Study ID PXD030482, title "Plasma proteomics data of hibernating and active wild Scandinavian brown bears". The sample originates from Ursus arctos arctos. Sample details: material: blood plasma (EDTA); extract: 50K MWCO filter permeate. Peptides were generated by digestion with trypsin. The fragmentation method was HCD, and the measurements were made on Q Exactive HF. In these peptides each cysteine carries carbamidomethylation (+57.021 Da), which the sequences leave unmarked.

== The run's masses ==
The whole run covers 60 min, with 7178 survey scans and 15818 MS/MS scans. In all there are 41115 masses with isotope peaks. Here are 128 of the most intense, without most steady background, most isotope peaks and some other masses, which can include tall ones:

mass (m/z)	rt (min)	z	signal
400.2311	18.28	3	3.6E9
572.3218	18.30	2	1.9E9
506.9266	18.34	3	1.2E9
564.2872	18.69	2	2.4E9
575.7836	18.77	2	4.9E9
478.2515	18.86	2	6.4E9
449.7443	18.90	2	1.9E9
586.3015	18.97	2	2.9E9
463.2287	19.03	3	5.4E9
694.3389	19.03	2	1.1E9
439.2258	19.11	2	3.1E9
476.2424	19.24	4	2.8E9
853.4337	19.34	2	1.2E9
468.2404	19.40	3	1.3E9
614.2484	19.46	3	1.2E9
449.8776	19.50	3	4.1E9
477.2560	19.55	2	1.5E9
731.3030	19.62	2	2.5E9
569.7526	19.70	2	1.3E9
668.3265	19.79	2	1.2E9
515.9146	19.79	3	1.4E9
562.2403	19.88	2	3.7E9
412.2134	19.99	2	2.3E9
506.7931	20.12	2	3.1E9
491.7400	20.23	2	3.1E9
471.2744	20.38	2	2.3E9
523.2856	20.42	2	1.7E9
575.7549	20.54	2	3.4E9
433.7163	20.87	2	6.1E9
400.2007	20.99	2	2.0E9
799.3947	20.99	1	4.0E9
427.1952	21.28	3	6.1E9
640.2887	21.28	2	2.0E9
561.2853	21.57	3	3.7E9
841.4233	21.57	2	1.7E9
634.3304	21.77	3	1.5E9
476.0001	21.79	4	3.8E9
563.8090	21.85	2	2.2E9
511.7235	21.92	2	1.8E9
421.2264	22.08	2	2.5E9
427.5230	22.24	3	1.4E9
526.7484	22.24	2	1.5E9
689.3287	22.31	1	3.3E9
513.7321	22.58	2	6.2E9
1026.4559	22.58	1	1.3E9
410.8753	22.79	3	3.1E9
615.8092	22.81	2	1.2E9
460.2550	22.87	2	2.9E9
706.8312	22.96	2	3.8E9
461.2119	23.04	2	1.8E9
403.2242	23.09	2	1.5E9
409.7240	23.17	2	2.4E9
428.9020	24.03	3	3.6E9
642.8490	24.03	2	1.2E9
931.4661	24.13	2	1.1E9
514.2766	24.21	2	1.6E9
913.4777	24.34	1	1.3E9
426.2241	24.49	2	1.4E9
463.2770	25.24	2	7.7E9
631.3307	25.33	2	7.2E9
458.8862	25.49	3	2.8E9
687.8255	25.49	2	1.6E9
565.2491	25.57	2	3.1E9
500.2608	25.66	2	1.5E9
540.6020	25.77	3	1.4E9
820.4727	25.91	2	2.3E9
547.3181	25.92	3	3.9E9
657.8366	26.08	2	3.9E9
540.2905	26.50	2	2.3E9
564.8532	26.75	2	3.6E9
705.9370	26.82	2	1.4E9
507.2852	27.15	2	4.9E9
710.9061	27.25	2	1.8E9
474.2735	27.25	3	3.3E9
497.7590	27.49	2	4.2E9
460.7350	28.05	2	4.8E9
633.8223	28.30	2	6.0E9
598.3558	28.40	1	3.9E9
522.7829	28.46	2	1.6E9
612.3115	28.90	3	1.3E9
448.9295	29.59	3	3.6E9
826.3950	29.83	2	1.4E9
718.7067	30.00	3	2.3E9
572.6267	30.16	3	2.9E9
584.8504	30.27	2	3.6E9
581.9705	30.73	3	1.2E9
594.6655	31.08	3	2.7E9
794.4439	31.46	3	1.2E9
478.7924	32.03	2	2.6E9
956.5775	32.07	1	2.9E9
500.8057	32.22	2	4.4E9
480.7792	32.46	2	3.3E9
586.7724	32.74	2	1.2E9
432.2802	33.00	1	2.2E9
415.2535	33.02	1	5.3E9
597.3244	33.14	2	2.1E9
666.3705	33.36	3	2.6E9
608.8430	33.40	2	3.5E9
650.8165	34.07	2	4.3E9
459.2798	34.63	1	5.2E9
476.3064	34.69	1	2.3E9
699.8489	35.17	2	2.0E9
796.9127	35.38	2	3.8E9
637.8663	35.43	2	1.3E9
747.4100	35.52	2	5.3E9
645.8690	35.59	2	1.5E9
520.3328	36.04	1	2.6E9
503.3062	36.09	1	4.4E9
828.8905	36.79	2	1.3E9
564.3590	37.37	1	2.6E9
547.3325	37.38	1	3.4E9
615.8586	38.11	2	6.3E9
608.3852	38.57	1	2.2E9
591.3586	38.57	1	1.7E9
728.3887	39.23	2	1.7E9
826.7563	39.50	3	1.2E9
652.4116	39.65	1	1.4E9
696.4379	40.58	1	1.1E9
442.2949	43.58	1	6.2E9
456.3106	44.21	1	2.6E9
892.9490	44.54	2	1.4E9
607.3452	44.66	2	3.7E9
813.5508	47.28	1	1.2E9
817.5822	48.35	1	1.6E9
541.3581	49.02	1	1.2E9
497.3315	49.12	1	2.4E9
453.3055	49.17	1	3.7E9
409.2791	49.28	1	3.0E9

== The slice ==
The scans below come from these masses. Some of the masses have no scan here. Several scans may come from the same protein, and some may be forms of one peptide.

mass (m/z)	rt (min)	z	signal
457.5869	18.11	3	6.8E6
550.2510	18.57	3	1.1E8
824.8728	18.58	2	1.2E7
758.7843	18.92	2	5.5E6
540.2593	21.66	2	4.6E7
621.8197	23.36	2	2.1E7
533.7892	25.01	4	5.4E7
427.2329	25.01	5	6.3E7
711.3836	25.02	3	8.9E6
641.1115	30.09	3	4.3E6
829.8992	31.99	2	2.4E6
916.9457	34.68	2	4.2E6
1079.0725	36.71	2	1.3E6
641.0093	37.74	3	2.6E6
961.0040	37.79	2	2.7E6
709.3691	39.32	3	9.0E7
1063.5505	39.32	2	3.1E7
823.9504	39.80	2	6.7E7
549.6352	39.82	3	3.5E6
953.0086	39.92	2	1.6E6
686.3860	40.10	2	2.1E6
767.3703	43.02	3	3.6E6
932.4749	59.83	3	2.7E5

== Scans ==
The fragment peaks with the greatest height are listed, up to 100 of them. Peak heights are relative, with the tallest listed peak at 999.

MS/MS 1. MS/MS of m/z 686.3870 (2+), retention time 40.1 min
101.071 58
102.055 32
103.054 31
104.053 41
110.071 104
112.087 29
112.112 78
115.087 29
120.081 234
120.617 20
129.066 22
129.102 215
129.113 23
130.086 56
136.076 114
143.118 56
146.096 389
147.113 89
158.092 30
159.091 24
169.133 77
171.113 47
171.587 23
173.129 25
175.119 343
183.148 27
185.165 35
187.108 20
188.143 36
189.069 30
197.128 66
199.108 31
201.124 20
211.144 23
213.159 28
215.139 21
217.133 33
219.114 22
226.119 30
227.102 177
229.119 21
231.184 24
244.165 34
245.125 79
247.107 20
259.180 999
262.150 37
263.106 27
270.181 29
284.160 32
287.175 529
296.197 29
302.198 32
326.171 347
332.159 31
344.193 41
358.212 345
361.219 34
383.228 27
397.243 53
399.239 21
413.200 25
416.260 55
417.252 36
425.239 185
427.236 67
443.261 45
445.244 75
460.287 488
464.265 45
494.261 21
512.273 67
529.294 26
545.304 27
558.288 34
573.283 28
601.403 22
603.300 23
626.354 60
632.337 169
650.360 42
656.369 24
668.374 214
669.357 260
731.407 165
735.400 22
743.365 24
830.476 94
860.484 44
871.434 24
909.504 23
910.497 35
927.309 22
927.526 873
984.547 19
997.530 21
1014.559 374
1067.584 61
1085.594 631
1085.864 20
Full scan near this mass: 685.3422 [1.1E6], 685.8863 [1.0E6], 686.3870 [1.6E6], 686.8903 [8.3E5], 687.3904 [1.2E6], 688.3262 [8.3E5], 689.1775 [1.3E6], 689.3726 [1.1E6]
Explained peaks: y1 (175.119) | y3 (416.260) | y4 (545.304) | y5 (632.337) | y6 (731.407) | y7 (830.476) | y8 (927.526) | y8(2+) (464.265) | y9 (1014.559) | y10 (1085.594) | b2 (287.175) | b3 (358.212) | b4 (445.244) | y1-NH3 (158.092) | y3-NH3 (399.239) | y8-NH3 (910.497) | y9-NH3 (997.530) | y10-H2O (1067.584) | b4-H2O (427.236) | a1 (112.112) | a2 (259.180) | a4 (417.252) | int(PV-CO) (169.133) | int(VS) (187.108) | int(PV) (197.128) | int(FA) (219.114) | int(SPV) (284.160) | int(PVV) (296.197) | int(SPVV) (383.228) | int(PVVSE) (512.273) | Q immonium (101.071) | E immonium (102.055) | R-NH3 immonium (112.087) | F immonium (120.081) | R immonium (129.113)
Putative peptide: [Delta:H(2)C(2)]-LFASPVVSELQR 80% / anything else 20%

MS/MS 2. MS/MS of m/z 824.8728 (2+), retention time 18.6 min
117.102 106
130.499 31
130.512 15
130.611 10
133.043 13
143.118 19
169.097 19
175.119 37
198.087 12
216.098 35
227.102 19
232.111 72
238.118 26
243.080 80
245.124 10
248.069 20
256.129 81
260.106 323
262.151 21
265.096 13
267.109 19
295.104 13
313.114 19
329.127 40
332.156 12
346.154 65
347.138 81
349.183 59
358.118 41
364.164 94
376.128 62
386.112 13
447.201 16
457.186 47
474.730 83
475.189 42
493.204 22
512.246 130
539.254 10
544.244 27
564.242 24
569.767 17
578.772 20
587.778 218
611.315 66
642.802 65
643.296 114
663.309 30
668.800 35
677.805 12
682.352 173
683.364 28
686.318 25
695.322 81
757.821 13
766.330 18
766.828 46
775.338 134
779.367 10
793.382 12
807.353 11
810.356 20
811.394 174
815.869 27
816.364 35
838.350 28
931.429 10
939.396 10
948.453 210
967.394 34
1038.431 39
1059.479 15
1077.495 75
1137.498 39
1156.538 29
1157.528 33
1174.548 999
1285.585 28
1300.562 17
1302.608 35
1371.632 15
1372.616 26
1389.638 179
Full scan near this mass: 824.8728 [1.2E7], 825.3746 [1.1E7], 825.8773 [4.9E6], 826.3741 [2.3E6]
Explained peaks: y1 (175.119) | y2 (262.151) | y3 (349.183) | y4 (512.246) | y5 (611.315) | y6 (682.352) | y7 (811.394) | y8 (948.453) | y8(2+) (474.730) | y9 (1077.495) | y9(2+) (539.254) | y10 (1174.548) | y10(2+) (587.778) | y11 (1302.608) | y12 (1389.638) | y12(2+) (695.322) | y13(2+) (775.338) | b2 (260.106) | b3 (347.138) | b7 (838.350) | b8 (967.394) | b9 (1038.431) | b10 (1137.498) | b11 (1300.562) | y2-NH3 (245.124) | y3-NH3 (332.156) | y7-H2O (793.382) | y8-NH3 (931.429) | y9-H2O (1059.479) | y10-H2O (1156.538) | y10-NH3 (1157.528) | y10-H2O(2+) (578.772) | y11-NH3 (1285.585) | y11-H2O(2+) (642.802) | y11-NH3(2+) (643.296) | y12-H2O (1371.632) | y12-NH3 (1372.616) | y12-H2O(2+) (686.318) | y13-H2O(2+) (766.330) | y13-NH3(2+) (766.828) | b3-H2O (329.127) | b4-H2O (457.186) | a2 (232.111) | a7 (810.356) | a8 (939.396) | p-H2O(2+) (815.869) | p-NH3(2+) (816.364) | int(SQ-H2O) (198.087) | int(SQ) (216.098) | int(PE) (227.102) | int(CS) (248.069) | int(EH) (267.109) | int(CSQ-H2O) (358.118) | int(PEH) (364.164) | int(CSQ) (376.128) | int(PEHE) (493.204) | int(PEHEA) (564.242) | int(PEHEAV) (663.309) | C(cam) immonium (133.043)
Putative peptide: VCSQPEHEAVYSSR 99%

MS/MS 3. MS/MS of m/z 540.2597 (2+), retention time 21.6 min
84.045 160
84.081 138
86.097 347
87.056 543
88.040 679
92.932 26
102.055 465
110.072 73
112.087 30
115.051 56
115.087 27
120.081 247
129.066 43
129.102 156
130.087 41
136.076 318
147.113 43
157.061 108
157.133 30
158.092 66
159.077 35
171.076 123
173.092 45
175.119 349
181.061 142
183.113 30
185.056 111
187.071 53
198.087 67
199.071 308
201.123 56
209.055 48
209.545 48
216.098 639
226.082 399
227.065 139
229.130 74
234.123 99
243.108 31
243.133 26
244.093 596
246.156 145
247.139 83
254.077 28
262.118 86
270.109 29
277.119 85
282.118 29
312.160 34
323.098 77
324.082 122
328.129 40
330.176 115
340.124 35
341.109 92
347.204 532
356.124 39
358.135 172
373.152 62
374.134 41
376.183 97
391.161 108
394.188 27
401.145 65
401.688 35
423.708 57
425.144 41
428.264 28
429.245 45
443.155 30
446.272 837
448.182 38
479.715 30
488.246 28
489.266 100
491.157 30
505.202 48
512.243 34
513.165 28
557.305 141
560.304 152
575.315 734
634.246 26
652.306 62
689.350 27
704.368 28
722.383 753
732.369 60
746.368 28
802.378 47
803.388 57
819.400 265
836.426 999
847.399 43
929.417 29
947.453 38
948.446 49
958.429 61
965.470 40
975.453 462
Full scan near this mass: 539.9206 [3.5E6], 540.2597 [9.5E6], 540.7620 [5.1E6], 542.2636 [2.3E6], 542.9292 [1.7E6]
Explained peaks: y1 (175.119) | y2 (246.156) | y3 (347.204) | y4 (446.272) | y5 (575.315) | y6 (722.383) | y7 (836.426) | y8 (965.470) | b2 (244.093) | b3 (358.135) | b4 (505.202) | b5 (634.246) | y1-NH3 (158.092) | y2-NH3 (229.130) | y3-NH3 (330.176) | y4-H2O (428.264) | y4-NH3 (429.245) | y5-H2O (557.305) | y6-H2O (704.368) | y7-NH3 (819.400) | y8-H2O (947.453) | y8-NH3 (948.446) | b2-H2O (226.082) | b2-NH3 (227.065) | b3-H2O (340.124) | b3-NH3 (341.109) | a1 (87.056) | a2 (216.098) | int(TA) (173.092) | int(VT-H2O) (183.113) | int(VT) (201.123) | int(NF-CO) (234.123) | int(NF) (262.118) | int(FE) (277.119) | int(ENF-H2O) (373.152) | int(ENF) (391.161) | E-H2O immonium (84.045) | E immonium (102.055) | R-NH3 immonium (112.087) | F immonium (120.081)
Putative peptide: NENFEVTAR 99%

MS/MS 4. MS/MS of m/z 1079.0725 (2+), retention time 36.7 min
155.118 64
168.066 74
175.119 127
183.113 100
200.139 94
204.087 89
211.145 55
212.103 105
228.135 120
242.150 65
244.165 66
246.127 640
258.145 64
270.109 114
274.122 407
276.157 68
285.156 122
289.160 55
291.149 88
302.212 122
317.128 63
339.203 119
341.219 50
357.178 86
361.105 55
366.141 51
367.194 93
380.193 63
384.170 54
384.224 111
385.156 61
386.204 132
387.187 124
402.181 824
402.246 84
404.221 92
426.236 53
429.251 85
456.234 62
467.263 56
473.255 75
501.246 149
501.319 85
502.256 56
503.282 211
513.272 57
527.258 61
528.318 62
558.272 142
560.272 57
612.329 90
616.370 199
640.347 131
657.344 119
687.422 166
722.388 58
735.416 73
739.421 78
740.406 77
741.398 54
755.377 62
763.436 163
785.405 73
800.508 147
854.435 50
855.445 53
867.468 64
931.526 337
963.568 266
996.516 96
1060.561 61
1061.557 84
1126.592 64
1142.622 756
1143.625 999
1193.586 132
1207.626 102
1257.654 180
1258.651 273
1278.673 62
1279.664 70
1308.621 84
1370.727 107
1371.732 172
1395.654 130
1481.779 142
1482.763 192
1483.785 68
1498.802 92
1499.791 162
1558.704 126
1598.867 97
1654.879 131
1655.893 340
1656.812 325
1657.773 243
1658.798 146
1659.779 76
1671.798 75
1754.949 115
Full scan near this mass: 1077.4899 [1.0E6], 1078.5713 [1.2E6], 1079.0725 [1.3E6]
Explained peaks: y2 (276.157) | y3 (404.221) | y4 (503.282) | y5 (616.370) | y6 (763.436) | y8 (931.526) | y10 (1142.622) | y11 (1257.654) | y12 (1370.727) | y13 (1498.802) | y15 (1654.879) | b2 (274.122) | b3 (402.181) | b4 (501.246) | b5 (558.272) | b6 (657.344) | b7 (785.405) | y2-H2O (258.145) | y3-H2O (386.204) | y3-NH3 (387.187) | y13-NH3 (1481.779) | y13-NH3(2+) (741.398) | b3-H2O (384.170) | b3-NH3 (385.156) | a2 (246.127) | a4 (473.255) | int(QVG) (285.156) | int(IQV) (341.219) | int(QLD) (357.178) | int(PNPA) (380.193) | int(QVGV) (384.224) | int(PAFL) (429.251) | int(PNPAF) (527.258) | int(PAFLV) (528.318) | int(PNPAFL) (640.347) | y10 M+1 (1143.625) | y11 M+1 (1258.651) | y12 M+1 (1371.732) | y15 M+1 (1655.893)
Putative peptide: CIQVGVQLDPNPAFLVQEK selected as M+2 99%

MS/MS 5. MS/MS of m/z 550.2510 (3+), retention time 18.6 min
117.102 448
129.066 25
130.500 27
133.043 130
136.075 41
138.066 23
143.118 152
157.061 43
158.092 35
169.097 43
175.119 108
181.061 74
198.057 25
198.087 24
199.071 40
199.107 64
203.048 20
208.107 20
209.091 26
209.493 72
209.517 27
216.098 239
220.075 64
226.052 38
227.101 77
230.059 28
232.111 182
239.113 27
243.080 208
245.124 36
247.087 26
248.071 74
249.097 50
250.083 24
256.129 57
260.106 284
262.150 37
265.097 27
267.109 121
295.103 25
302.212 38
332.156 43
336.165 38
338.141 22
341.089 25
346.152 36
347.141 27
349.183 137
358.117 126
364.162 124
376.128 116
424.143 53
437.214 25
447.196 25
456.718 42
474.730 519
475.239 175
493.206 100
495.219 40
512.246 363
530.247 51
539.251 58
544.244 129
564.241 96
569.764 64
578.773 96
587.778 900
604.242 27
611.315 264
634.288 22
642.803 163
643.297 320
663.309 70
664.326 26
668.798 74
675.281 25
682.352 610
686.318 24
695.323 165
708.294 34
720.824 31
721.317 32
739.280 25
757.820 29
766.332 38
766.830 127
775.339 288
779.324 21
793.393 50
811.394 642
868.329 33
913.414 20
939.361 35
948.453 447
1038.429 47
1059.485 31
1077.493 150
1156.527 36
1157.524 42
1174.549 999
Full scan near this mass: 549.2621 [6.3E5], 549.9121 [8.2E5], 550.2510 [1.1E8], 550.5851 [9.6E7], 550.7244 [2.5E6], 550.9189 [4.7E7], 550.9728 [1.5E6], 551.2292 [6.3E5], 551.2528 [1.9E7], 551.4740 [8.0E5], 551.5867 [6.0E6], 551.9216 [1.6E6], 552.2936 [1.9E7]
Same neutral mass as scan 2, in a different charge state and at about the same time. The peaks in common include that scan's y8, y8(2+), y9, y9(2+), y10, y10(2+), y12(2+) and y13(2+).
Explained peaks: y1 (175.119) | y2 (262.150) | y3 (349.183) | y4 (512.246) | y5 (611.315) | y6 (682.352) | y7 (811.394) | y8 (948.453) | y8(2+) (474.730) | y9 (1077.493) | y9(2+) (539.251) | y10 (1174.549) | y10(2+) (587.778) | y12(2+) (695.323) | y13(2+) (775.339) | b2 (260.106) | b3 (347.141) | b9 (1038.429) | y1-NH3 (158.092) | y2-NH3 (245.124) | y3-NH3 (332.156) | y4-NH3 (495.219) | y9-H2O (1059.485) | y9-H2O(2+) (530.247) | y10-NH3 (1157.524) | y10-H2O(2+) (578.773) | y11-H2O(2+) (642.803) | y11-NH3(2+) (643.297) | y12-H2O(2+) (686.318) | y13-H2O(2+) (766.332) | y13-NH3(2+) (766.830) | a2 (232.111) | p-H2O(3+) (544.244) | int(SQ-H2O) (198.087) | int(PE-CO) (199.107) | int(PE-H2O) (209.091) | int(SQ) (216.098) | int(CS-CO) (220.075) | int(PE) (227.101) | int(CS-H2O) (230.059) | int(EH-CO) (239.113) | int(CS) (248.071) | int(EH-H2O) (249.097) | int(EH) (267.109) | int(PEH-H2O) (346.152) | int(CSQ-H2O) (358.117) | int(PEH) (364.162) | int(CSQ) (376.128) | int(HEAV) (437.214) | int(PEHE) (493.206) | int(PEHEA) (564.241) | int(PEHEAV) (663.309) | C(cam) immonium (133.043) | Y immonium (136.075)
Putative peptide: VCSQPEHEAVYSSR 99%

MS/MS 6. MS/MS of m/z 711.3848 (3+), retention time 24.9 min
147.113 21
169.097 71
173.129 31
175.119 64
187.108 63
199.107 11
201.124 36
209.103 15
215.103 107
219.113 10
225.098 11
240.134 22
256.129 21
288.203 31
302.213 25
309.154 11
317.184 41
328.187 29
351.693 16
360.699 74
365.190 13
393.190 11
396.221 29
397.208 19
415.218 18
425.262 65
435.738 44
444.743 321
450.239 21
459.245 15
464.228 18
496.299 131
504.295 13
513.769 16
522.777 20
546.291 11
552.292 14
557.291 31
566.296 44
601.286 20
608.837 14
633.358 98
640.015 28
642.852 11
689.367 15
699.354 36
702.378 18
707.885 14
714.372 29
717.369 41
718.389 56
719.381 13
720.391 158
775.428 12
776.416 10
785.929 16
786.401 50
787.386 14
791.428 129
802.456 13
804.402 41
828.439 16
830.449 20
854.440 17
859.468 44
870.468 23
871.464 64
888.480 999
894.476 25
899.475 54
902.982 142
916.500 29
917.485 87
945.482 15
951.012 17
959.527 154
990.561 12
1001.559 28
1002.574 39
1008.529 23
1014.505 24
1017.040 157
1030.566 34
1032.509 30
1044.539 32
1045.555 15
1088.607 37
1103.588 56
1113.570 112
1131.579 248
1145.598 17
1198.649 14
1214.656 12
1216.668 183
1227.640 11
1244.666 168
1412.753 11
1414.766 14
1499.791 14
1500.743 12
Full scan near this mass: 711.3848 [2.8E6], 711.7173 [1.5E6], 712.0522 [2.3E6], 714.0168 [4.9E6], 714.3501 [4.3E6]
Explained peaks: y1 (175.119) | y2 (288.203) | y3 (425.262) | y4 (496.299) | y5 (633.358) | y5(2+) (317.184) | y6 (720.391) | y6(2+) (360.699) | y7 (791.428) | y7(2+) (396.221) | y8 (888.480) | y8(2+) (444.743) | y9 (1001.559) | y10 (1088.607) | y11 (1216.668) | y11(2+) (608.837) | y13 (1414.766) | y13(2+) (707.885) | y14(2+) (785.929) | y15(2+) (859.468) | y16(2+) (902.982) | y17(2+) (959.527) | y17(3+) (640.015) | y18(2+) (1017.040) | b2 (215.103) | b3 (328.187) | b4 (415.218) | b6 (718.389) | b8 (916.500) | b9 (1044.539) | b9(2+) (522.777) | b10 (1131.579) | b10(2+) (566.296) | b11 (1244.666) | b13 (1412.753) | b14 (1499.791) | b16(2+) (854.440) | y6-H2O (702.378) | y6-H2O(2+) (351.693) | y8-H2O (870.468) | y8-NH3 (871.464) | y8-H2O(2+) (435.738) | y11-H2O (1198.649) | y16-NH3(2+) (894.476) | y17-NH3(2+) (951.012) | y18-NH3(2+) (1008.529) | b4-H2O (397.208) | b8-NH3(2+) (450.239) | b9-H2O(2+) (513.769) | b10-H2O (1113.570) | b10-H2O(2+) (557.291) | b11-NH3 (1227.640) | a2 (187.108) | a10 (1103.588) | int(PA) (169.097) | int(LS-CO) (173.129) | int(PT) (199.107) | int(LS) (201.124) | int(HA) (209.103) | int(SH) (225.098) | int(PAS) (256.129) | int(PASH) (393.190) | int(HAHL) (459.245) | int(PASHA) (464.228) | int(LSFR) (504.295) | int(PASHAH) (601.286)
Putative peptide: VDLSFRPTQSLPASHAHLR 99%

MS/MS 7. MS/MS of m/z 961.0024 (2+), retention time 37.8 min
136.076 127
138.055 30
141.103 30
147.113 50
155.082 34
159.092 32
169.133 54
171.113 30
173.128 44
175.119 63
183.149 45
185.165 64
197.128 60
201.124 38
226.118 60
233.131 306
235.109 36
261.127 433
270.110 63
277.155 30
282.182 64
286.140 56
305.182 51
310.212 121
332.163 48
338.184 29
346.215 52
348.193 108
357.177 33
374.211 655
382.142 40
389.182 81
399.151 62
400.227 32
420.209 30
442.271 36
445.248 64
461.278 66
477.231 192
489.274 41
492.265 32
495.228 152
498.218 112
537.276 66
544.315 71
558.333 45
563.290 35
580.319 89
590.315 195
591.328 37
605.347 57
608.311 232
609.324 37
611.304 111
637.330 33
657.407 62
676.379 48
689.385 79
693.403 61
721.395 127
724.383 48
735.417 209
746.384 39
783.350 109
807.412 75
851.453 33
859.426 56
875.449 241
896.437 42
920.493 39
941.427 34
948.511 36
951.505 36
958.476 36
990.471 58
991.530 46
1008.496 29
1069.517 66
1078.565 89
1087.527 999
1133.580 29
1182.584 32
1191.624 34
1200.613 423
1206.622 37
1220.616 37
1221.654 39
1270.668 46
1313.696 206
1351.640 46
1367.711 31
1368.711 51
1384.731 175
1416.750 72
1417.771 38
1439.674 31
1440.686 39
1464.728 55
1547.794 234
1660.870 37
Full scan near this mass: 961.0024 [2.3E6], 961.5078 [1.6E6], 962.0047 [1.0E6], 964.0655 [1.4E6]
Explained peaks: y1 (147.113) | y3 (305.182) | y4 (420.209) | y5 (477.231) | y6 (590.315) | y7 (689.385) | y9 (875.449) | y10 (990.471) | y11 (1087.527) | y12 (1200.613) | y13 (1313.696) | y14 (1384.731) | y15 (1547.794) | y16 (1660.870) | b2 (261.127) | b3 (374.211) | b4 (537.276) | b5 (608.311) | b6 (721.395) | y2-NH3 (201.124) | y11-H2O (1069.517) | y14-NH3 (1367.711) | b2-CH4SO (197.128) | b3-CH4SO (310.212) | b5-CH4SO (544.315) | a2 (233.131) | a3 (346.215) | a5 (580.319) | a6 (693.403) | int(IG) (171.113) | int(YA) (235.109) | int(PDG) (270.110) | int(IY) (277.155) | int(GEV) (286.140) | int(IYA) (348.193) | int(PDGE) (399.151) | int(LIYA) (461.278) | int(PDGEV) (498.218) | int(PDGEVI) (611.304) | Y immonium (136.076)
Putative peptide: M[Oxidation]LIYAILPDGEVIGDSAK 99%

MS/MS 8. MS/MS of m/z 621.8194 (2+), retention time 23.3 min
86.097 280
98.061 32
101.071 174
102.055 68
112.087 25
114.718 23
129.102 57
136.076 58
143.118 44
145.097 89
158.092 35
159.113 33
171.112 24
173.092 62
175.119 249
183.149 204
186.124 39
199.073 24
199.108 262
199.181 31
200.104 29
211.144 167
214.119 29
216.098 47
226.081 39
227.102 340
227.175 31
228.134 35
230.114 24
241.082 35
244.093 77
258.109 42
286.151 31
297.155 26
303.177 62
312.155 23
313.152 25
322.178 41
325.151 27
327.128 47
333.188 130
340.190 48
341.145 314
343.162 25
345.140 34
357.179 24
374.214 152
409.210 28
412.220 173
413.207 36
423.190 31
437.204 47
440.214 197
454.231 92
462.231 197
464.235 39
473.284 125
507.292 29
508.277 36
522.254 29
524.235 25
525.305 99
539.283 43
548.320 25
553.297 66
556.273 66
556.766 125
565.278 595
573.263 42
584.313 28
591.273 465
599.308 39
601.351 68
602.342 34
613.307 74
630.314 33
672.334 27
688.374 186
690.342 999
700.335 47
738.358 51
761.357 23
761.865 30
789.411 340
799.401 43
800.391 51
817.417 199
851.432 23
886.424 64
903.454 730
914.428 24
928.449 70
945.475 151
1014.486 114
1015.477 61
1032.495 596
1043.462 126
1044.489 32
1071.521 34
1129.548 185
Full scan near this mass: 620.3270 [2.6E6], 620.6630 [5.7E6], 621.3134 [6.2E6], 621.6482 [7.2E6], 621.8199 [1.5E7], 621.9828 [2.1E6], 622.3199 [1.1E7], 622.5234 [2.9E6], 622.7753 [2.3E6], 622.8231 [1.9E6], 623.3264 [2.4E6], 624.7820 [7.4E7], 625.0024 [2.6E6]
Explained peaks: y1 (175.119) | y3 (333.188) | y4 (462.231) | y5 (591.273) | y6 (690.342) | y7 (789.411) | y8 (903.454) | y9 (1032.495) | y10 (1129.548) | y10(2+) (565.278) | b2 (211.144) | b3 (340.190) | b4 (454.231) | b5 (553.297) | y1-NH3 (158.092) | y5-H2O (573.263) | y6-H2O (672.334) | y8-NH3 (886.424) | y9-H2O (1014.486) | y9-NH3 (1015.477) | y10-H2O(2+) (556.273) | y10-NH3(2+) (556.766) | b3-H2O (322.178) | b4-NH3 (437.204) | a2 (183.149) | a5 (525.305) | p-NH3(2+) (613.307) | int(NV-CO) (186.124) | int(PE-CO) (199.108) | int(NV) (214.119) | int(EN-CO) (216.098) | int(EN-H2O) (226.081) | int(PE) (227.102) | int(EN) (244.093) | int(ENV-H2O) (325.151) | int(PEN) (341.145) | int(ENV) (343.162) | int(PENV) (440.214) | int(PENVV) (539.283) | L/I immonium (86.097) | E immonium (102.055) | R-NH3 immonium (112.087)
Putative peptide: LPENVVEESAR 99%

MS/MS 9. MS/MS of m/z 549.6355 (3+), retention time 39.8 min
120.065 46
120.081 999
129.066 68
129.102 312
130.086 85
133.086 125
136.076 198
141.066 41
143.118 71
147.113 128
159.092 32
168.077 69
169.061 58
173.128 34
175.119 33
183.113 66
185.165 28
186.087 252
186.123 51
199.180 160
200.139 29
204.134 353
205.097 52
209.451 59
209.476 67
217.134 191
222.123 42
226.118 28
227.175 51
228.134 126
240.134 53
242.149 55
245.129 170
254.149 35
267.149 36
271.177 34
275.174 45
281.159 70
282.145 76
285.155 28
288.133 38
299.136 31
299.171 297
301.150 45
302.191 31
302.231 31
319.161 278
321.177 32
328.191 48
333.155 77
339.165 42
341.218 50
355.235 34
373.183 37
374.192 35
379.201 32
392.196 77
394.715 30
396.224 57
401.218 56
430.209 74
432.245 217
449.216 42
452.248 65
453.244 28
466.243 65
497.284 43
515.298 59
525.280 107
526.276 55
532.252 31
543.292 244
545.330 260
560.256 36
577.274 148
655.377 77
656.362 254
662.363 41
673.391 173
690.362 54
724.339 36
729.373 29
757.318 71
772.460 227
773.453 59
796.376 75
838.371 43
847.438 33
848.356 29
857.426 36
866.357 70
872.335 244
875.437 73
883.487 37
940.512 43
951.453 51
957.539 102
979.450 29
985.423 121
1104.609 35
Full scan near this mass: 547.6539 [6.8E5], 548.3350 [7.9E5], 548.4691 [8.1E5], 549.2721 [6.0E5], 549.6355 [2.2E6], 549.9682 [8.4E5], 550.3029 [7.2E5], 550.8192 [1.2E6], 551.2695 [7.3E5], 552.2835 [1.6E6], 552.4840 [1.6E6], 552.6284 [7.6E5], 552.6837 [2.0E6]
Explained peaks: y1 (147.113) | y2 (204.134) | y3 (319.161) | y4 (432.245) | y5 (545.330) | y6 (673.391) | y7 (772.460) | y9 (957.539) | y10 (1104.609) | b2 (186.087) | b3 (299.171) | b4 (396.224) | b5 (543.292) | b6 (690.362) | b8 (875.437) | y1-H2O (129.102) | y1-NH3 (130.086) | y2-H2O (186.123) | y3-H2O (301.150) | y6-H2O (655.377) | y6-NH3 (656.362) | y6-H2O(2+) (328.191) | y8-NH3 (883.487) | y9-NH3 (940.512) | b2-H2O (168.077) | b2-NH3 (169.061) | b3-H2O (281.159) | b3-NH3 (282.145) | b4-NH3 (379.201) | b5-H2O (525.280) | b7-H2O (729.373) | b8-H2O (857.426) | a3 (271.177) | a5 (515.298) | a6 (662.363) | int(LL-CO) (199.180) | int(QV-CO) (200.139) | int(FG) (205.097) | int(PF-CO) (217.134) | int(LL) (227.175) | int(QV) (228.134) | int(QL) (242.149) | int(PF) (245.129) | int(GQV) (285.155) | int(FGQ) (333.155) | int(VQL) (341.218) | int(QLL) (355.235) | int(PFF) (392.196) | int(PFFG) (449.216) | int(PFFGQ) (577.274) | F immonium (120.081)
Putative peptide: QGIPFFGQVQLLDGK 99%

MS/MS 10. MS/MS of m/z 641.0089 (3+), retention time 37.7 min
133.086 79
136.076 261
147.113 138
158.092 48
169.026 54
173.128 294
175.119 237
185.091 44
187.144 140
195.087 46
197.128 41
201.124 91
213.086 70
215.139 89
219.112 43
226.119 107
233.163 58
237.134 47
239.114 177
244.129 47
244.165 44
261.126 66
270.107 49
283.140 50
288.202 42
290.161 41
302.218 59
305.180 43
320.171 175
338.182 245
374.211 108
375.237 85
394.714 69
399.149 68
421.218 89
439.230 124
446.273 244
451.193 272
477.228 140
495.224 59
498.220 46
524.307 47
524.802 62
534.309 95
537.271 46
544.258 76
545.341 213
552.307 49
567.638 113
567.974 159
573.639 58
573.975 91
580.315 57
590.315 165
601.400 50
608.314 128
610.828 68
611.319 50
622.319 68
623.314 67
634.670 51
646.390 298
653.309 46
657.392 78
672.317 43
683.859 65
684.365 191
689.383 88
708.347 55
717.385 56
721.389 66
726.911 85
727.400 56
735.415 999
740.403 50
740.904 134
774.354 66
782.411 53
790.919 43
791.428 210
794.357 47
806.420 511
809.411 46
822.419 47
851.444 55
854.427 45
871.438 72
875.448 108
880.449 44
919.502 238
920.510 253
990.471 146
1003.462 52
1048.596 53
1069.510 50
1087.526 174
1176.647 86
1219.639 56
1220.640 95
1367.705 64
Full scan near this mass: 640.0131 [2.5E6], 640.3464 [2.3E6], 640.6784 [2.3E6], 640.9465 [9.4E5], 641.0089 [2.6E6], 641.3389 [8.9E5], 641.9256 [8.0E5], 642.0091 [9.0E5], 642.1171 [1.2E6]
Same neutral mass as scan 7, at another charge and at about the same time. Recurring here: scan 7's y1, y3, y5, y6, y7, y9, y10 and y11.
Explained peaks: y1 (147.113) | y3 (305.180) | y5 (477.228) | y6 (590.315) | y7 (689.383) | y9 (875.448) | y10 (990.471) | y11 (1087.526) | y11(2+) (544.258) | b2 (261.126) | b3 (374.211) | b4 (537.271) | b5 (608.314) | b6 (721.389) | y2-NH3 (201.124) | y11-H2O (1069.510) | y14-NH3 (1367.705) | y14-H2O(2+) (683.859) | y14-NH3(2+) (684.365) | y16-NH3(2+) (822.419) | b2-CH4SO (197.128) | b6-CH4SO (657.392) | a5 (580.315) | int(PDG) (270.107) | int(PDGE) (399.149) | int(PDGEV) (498.220) | Y immonium (136.076)
Putative peptide: M[Oxidation]LIYAILPDGEVIGDSAK 90%
Probable co-eluting peptide: SLHTLFGDKLCTVASLR, 3+, precursor 640.01. Ions: y1 (175.119) | y2 (288.202) | b3 (338.182) | y3 (375.237) | b4 (439.230) | y4 (446.273) | y5 (545.341) | y6 (646.390) | y7 (806.420) | y8 (919.502) | y11 (1219.639)

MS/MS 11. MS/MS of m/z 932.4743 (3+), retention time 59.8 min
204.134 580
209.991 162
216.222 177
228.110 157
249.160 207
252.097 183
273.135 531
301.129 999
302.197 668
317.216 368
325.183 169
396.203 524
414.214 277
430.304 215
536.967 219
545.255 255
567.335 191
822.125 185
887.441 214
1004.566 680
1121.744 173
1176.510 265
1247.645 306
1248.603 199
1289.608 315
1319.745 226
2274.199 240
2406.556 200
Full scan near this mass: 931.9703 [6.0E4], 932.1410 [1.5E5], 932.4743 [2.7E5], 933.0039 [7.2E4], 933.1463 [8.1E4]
Explained peaks: y2 (204.134) | y3 (317.216) | y4 (430.304) | y9 (1004.566) | b2 (301.129) | b3 (414.214) | b4 (545.255) | b4(2+) (273.135) | b7 (887.441) | b10 (1176.510) | b11 (1289.608) | b3-H2O (396.203)
Putative peptide: HYLMWGVSSDLWGEKPNISYIIGK selected as M+2 90%

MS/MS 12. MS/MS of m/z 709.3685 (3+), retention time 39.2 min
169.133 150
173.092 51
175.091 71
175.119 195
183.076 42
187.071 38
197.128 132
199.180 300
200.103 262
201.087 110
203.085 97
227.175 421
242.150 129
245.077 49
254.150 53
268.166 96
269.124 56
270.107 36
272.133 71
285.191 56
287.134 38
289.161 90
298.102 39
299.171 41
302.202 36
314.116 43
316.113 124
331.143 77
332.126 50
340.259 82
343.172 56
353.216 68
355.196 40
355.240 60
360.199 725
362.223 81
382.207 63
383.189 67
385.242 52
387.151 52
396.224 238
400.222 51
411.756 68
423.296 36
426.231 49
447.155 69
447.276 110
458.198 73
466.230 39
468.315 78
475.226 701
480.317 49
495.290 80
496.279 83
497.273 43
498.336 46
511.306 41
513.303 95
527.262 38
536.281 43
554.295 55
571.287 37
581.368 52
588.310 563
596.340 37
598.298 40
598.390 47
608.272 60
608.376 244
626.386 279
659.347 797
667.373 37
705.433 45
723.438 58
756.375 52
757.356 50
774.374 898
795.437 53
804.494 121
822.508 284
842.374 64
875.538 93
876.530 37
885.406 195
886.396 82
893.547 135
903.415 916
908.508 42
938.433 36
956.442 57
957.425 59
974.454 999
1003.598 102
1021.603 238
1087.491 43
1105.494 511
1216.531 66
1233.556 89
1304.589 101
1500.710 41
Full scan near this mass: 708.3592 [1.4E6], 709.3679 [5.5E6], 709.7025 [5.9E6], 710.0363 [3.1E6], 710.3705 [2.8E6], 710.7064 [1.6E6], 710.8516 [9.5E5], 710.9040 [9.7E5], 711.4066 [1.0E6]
Explained peaks: y1 (175.119) | y2 (289.161) | y3 (360.199) | y4 (475.226) | y5 (588.310) | y6 (659.347) | y7 (774.374) | y8 (903.415) | y9 (974.454) | y10 (1105.494) | y11 (1233.556) | y12 (1304.589) | y14 (1500.710) | b2 (227.175) | b3 (340.259) | b4 (468.315) | b6 (626.386) | b7 (723.438) | b8 (822.508) | b9 (893.547) | b10 (1021.603) | y2-NH3 (272.133) | y3-NH3 (343.172) | y4-NH3 (458.198) | y5-NH3 (571.287) | y8-H2O (885.406) | y8-NH3 (886.396) | y9-H2O (956.442) | y9-NH3 (957.425) | y10-H2O (1087.491) | y11-NH3 (1216.531) | y11-H2O(2+) (608.272) | b6-H2O (608.376) | b7-H2O (705.433) | b8-H2O (804.494) | b9-H2O (875.538) | b10-H2O (1003.598) | a2 (199.180) | a6 (598.390) | int(PV-CO) (169.133) | int(AE-CO) (173.092) | int(MA-CO) (175.091) | int(AE-H2O) (183.076) | int(DA) (187.071) | int(PV) (197.128) | int(AQ) (200.103) | int(AE) (201.087) | int(MA) (203.085) | int(LQ) (242.150) | int(ED) (245.077) | int(PVA) (268.166) | int(QGT-H2O) (269.124) | int(QGT) (287.134) | int(AED-H2O) (298.102) | int(LQG) (299.171) | int(MAE-H2O) (314.116) | int(AED) (316.113) | int(AQM) (331.143) | int(MAE) (332.126) | int(GTPV) (355.196) | int(AEDA) (387.151) | int(PVAQ) (396.224) | int(LQGT) (400.222) | int(MAED) (447.155) | int(PVAQM) (527.262) | int(PVAQMA) (598.298)
Putative peptide: ILLQGTPVAQMAEDAIDANR 99%

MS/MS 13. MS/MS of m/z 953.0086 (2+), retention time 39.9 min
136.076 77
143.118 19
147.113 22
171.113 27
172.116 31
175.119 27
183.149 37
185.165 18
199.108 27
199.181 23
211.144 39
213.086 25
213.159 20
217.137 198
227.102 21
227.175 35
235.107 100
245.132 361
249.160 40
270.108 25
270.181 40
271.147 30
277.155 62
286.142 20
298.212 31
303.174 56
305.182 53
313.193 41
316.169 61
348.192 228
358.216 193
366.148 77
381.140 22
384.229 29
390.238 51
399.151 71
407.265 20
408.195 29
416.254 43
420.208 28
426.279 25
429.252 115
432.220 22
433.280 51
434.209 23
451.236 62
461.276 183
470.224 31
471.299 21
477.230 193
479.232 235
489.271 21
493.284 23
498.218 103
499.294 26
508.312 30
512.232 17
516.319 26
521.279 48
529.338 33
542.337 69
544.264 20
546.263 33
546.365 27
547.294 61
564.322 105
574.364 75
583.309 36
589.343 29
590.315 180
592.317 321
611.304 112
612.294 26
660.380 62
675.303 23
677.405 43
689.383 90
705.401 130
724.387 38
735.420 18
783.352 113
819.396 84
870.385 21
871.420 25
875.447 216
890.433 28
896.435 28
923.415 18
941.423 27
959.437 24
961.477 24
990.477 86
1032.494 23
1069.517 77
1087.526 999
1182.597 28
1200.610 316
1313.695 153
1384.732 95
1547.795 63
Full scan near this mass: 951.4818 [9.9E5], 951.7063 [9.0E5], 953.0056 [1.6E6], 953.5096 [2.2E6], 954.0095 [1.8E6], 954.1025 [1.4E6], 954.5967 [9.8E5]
Compared with scan 7, the neutral mass is about 15.99 Da lighter. Shared peaks include scan 7's y7, y9, y10, y11, y12, y13, y14 and y15. Shifted by that mass: that scan's b2 to 245.132, b3 to 358.216, b4 to 521.279, b5 to 592.317, b6 to 705.401.
Explained peaks: y1 (147.113) | y3 (305.182) | y4 (420.208) | y5 (477.230) | y6 (590.315) | y7 (689.383) | y9 (875.447) | y10 (990.477) | y11 (1087.526) | y11(2+) (544.264) | y12 (1200.610) | y13 (1313.695) | y14 (1384.732) | y15 (1547.795) | b2 (245.132) | b3 (358.216) | b4 (521.279) | b5 (592.317) | b6 (705.401) | y11-H2O (1069.517) | y12-H2O (1182.597) | a2 (217.137) | a4 (493.284) | a5 (564.322) | a6 (677.405) | int(IG-CO) (143.118) | int(IG) (171.113) | int(LP-CO) (183.149) | int(VI-CO) (185.165) | int(LI-CO) (199.181) | int(LP) (211.144) | int(PD) (213.086) | int(VI) (213.159) | int(LI) (227.175) | int(YA) (235.107) | int(IY-CO) (249.160) | int(PDG) (270.108) | int(VIG) (270.181) | int(IY) (277.155) | int(GEV) (286.142) | int(AIL) (298.212) | int(IYA) (348.192) | int(LIY) (390.238) | int(PDGE) (399.151) | int(LIYA) (461.276) | int(PDGEV) (498.218) | int(PDGEVI) (611.304) | Y immonium (136.076)
Putative peptide: MLIYAILPDGEVIGDSAK 99%

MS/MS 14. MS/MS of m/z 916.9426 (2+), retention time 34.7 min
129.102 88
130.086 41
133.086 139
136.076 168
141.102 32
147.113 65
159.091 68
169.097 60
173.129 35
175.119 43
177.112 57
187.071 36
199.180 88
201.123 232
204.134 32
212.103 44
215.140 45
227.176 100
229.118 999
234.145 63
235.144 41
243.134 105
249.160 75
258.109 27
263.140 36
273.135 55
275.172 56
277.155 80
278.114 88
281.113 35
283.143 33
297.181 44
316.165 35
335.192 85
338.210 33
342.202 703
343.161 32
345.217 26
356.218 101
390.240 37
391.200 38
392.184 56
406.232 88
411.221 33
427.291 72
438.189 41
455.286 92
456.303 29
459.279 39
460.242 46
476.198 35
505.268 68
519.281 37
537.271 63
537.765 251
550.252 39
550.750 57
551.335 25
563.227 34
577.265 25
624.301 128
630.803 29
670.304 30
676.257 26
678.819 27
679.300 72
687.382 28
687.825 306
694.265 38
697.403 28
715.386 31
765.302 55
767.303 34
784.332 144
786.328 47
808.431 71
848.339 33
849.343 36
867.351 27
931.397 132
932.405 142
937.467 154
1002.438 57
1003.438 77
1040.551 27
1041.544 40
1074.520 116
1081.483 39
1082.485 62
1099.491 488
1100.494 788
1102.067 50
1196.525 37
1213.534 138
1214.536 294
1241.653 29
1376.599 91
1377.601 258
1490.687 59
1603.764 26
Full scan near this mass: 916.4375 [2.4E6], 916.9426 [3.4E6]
Explained peaks: y1 (147.113) | y2 (234.145) | y3 (335.192) | y4 (406.232) | y5 (537.271) | y6 (624.301) | y7 (784.332) | y8 (931.397) | y9 (1002.438) | y10 (1099.491) | y10(2+) (550.252) | y11 (1213.534) | y12 (1376.599) | b2 (229.118) | b3 (342.202) | b4 (455.286) | y1-H2O (129.102) | y1-NH3 (130.086) | y7-NH3 (767.303) | y10-H2O (1081.483) | a2 (201.123) | a4 (427.291) | int(PA-CO) (141.102) | int(PA) (169.097) | int(LL-CO) (199.180) | int(NP) (212.103) | int(EL-CO) (215.140) | int(LL) (227.176) | int(EL) (243.134) | int(LY-CO) (249.160) | int(LY) (277.155) | int(YN) (278.114) | int(PAF) (316.165) | int(ELL-H2O) (338.210) | int(ELL) (356.218) | int(LLY) (390.240) | int(LYN) (391.200) | int(PAFC) (476.198) | int(ELLY) (519.281) | int(PAFCS) (563.227) | int(PAFCSM) (694.265) | Y immonium (136.076) | y10(2+) M+1 (550.750) | y8 M+1 (932.405) | y9 M+1 (1003.438) | y10-H2O M+1 (1082.485) | y10 M+1 (1100.494) | y11 M+1 (1214.536) | y12 M+1 (1377.601)
Putative peptide: VELLYNPAFCSMATSK selected as M+2 90% / VELLYN[Deamidated]PAFCSMATSK selected as M+1 10%

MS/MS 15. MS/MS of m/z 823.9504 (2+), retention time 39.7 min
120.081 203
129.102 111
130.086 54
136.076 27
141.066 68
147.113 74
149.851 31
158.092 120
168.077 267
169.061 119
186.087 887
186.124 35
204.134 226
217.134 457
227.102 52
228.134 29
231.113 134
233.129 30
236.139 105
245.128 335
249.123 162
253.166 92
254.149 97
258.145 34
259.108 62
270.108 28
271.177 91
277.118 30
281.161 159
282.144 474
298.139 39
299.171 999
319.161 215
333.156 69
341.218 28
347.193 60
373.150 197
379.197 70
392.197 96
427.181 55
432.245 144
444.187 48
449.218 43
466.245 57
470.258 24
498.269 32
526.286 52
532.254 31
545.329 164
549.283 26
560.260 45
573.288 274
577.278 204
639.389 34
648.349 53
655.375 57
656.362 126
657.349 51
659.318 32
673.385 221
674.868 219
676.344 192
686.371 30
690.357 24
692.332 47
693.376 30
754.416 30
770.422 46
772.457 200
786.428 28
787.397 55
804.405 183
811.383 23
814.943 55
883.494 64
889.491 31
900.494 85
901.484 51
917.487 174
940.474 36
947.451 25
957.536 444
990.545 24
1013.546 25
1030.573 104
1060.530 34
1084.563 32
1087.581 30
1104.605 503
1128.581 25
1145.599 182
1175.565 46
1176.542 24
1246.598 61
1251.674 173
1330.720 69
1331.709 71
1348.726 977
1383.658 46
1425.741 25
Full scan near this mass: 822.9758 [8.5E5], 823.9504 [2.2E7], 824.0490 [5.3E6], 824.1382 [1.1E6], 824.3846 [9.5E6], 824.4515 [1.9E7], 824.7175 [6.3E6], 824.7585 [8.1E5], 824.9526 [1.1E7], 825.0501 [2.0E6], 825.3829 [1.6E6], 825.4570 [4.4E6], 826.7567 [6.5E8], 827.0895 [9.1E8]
The same neutral mass as scan 9, at another charge and at about the same time. The peaks in common include scan 9's y2, y3, y4, y5, y6, y7, y9 and y10.
Explained peaks: y1 (147.113) | y2 (204.134) | y3 (319.161) | y4 (432.245) | y5 (545.329) | y6 (673.385) | y7 (772.457) | y9 (957.536) | y10 (1104.605) | y11 (1251.674) | y12 (1348.726) | y12(2+) (674.868) | b2 (186.087) | b3 (299.171) | b6 (690.357) | y1-H2O (129.102) | y1-NH3 (130.086) | y2-H2O (186.124) | y6-H2O (655.375) | y6-NH3 (656.362) | y8-NH3 (883.494) | y10-NH3 (1087.581) | y12-H2O (1330.720) | y12-NH3 (1331.709) | b2-H2O (168.077) | b2-NH3 (169.061) | b3-H2O (281.161) | b3-NH3 (282.144) | b4-NH3 (379.197) | b10-H2O (1084.563) | b13-H2O (1425.741) | a2 (158.092) | a3 (271.177) | p-H2O(2+) (814.943) | int(PF-CO) (217.134) | int(QV) (228.134) | int(PF) (245.128) | int(FGQ) (333.156) | int(VQL) (341.218) | int(PFF) (392.197) | int(PFFG) (449.218) | int(QLLD) (470.258) | int(PFFGQ) (577.278) | int(PFFGQV) (676.344) | F immonium (120.081)
Putative peptide: QGIPFFGQVQLLDGK 99%
Probable co-eluting peptide: EFNAETFTFHADLCTLPEAEK, 3+, precursor 824.05. Ions: b2 (277.118) | y3 (347.193) | y5 (573.288) | y6 (686.371) | y8 (947.451) | y9 (1060.530) | y10 (1175.565) | y11 (1246.598) | y12 (1383.658)

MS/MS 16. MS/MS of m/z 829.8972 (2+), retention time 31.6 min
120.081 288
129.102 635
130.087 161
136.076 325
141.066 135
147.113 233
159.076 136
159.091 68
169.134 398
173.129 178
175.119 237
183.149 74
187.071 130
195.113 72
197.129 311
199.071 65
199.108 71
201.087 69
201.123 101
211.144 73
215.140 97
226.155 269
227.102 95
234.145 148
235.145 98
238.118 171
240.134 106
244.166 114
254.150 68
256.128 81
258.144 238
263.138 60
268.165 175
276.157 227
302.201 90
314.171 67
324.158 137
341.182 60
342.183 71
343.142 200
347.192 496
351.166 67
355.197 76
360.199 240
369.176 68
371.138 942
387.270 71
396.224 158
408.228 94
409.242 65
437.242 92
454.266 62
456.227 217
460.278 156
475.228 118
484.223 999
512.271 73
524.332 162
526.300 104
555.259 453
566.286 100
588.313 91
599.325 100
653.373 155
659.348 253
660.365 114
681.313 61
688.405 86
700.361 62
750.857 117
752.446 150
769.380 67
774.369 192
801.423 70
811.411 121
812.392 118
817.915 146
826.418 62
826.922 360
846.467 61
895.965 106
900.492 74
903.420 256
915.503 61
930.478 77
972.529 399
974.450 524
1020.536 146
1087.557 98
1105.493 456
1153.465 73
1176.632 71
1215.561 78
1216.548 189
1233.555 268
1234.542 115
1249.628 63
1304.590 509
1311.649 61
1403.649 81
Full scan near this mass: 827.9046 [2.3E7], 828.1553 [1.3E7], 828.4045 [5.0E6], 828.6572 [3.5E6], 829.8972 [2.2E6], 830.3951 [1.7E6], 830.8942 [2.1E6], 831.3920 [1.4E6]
Compared with scan 12, this peptide measures about 467.30 Da lighter. Recurring here: that scan's y5, y6, y7, y8, y9, y10, y11 and y12. Moved by the same mass: scan 12's b7 to 256.128 (b3 here), b8 to 355.197 (b4 here).
Explained peaks: y1 (175.119) | y3 (360.199) | y4 (475.228) | y5 (588.313) | y6 (659.348) | y7 (774.369) | y8 (903.420) | y9 (974.450) | y10 (1105.493) | y11 (1233.555) | y12 (1304.590) | y13 (1403.649) | y14(2+) (750.857) | b2 (159.076) | b3 (256.128) | b4 (355.197) | b2-H2O (141.066) | b3-H2O (238.118) | b5-H2O (408.228) | int(PVA) (268.165) | int(PVAQ) (396.224)
Putative peptide: GTPVAQMAEDAIDANR 99%

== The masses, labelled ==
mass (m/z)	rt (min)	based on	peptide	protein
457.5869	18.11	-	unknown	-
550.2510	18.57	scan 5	VCSQPEHEAVYSSR	Alpha-2-macroglobulin (A0A384CLK6)
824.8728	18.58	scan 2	VCSQPEHEAVYSSR	Alpha-2-macroglobulin (A0A384CLK6)
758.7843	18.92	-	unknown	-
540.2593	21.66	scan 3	NENFEVTAR	Complement C3 (A0A8M1FPW0)
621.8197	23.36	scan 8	LPENVVEESAR	Alpha-2-macroglobulin (A0A384CLK6)
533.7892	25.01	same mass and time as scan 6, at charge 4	VDLSFRPTQSLPASHAHLR	Alpha-2-macroglobulin (A0A384CLK6)
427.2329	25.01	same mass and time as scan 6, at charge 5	VDLSFRPTQSLPASHAHLR	Alpha-2-macroglobulin (A0A384CLK6)
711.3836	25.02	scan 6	VDLSFRPTQSLPASHAHLR	Alpha-2-macroglobulin (A0A384CLK6)
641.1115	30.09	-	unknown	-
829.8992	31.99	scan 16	GTPVAQMAEDAIDANR	Complement C3 (A0A8M1FPW0)
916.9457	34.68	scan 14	VELLYNPAFCSMATSK selected as M+2	Complement C3 (A0A8M1FPW0)
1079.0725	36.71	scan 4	CIQVGVQLDPNPAFLVQEK selected as M+2	Alpha-2-macroglobulin (A0A384CLK6)
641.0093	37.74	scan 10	M[Oxidation]LIYAILPDGEVIGDSAK	Alpha-2-macroglobulin (A0A384CLK6)
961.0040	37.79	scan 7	M[Oxidation]LIYAILPDGEVIGDSAK	Alpha-2-macroglobulin (A0A384CLK6)
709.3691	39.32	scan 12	ILLQGTPVAQMAEDAIDANR	Complement C3 (A0A8M1FPW0)
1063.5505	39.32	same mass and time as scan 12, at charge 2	ILLQGTPVAQMAEDAIDANR	Complement C3 (A0A8M1FPW0)
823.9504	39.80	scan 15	QGIPFFGQVQLLDGK	Alpha-2-macroglobulin (A0A384CLK6)
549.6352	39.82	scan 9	QGIPFFGQVQLLDGK	Alpha-2-macroglobulin (A0A384CLK6)
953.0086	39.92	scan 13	MLIYAILPDGEVIGDSAK	Alpha-2-macroglobulin (A0A384CLK6)
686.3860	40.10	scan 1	[Delta:H(2)C(2)]-LFASPVVSELQR (uncertain)	Alpha-2-macroglobulin (A0A384CLK6), if the peptide is right
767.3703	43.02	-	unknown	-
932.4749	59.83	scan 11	HYLMWGVSSDLWGEKPNISYIIGK selected as M+2	Complement C3 (A0A8M1FPW0)

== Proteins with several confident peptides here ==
- Scans 2, 4, 5, 6, 7, 8, 9, 10, 13 and 15: 6 peptides of Alpha-2-macroglobulin (LOC103669158, A0A384CLK6, Ursus maritimus). These scans cover residues 386-400, 565-582, 593-611, 715-728, 849-867 and 961-971 of its 1500 residues. Scan 1 may belong here too.
- Scans 3, 11, 12, 14 and 16: 5 peptides of Complement C3 (C3, A0A8M1FPW0, Ursus maritimus). These scans cover residues 865-880, 981-1000, 1328-1336 and 1601-1624 of its 1663 residues.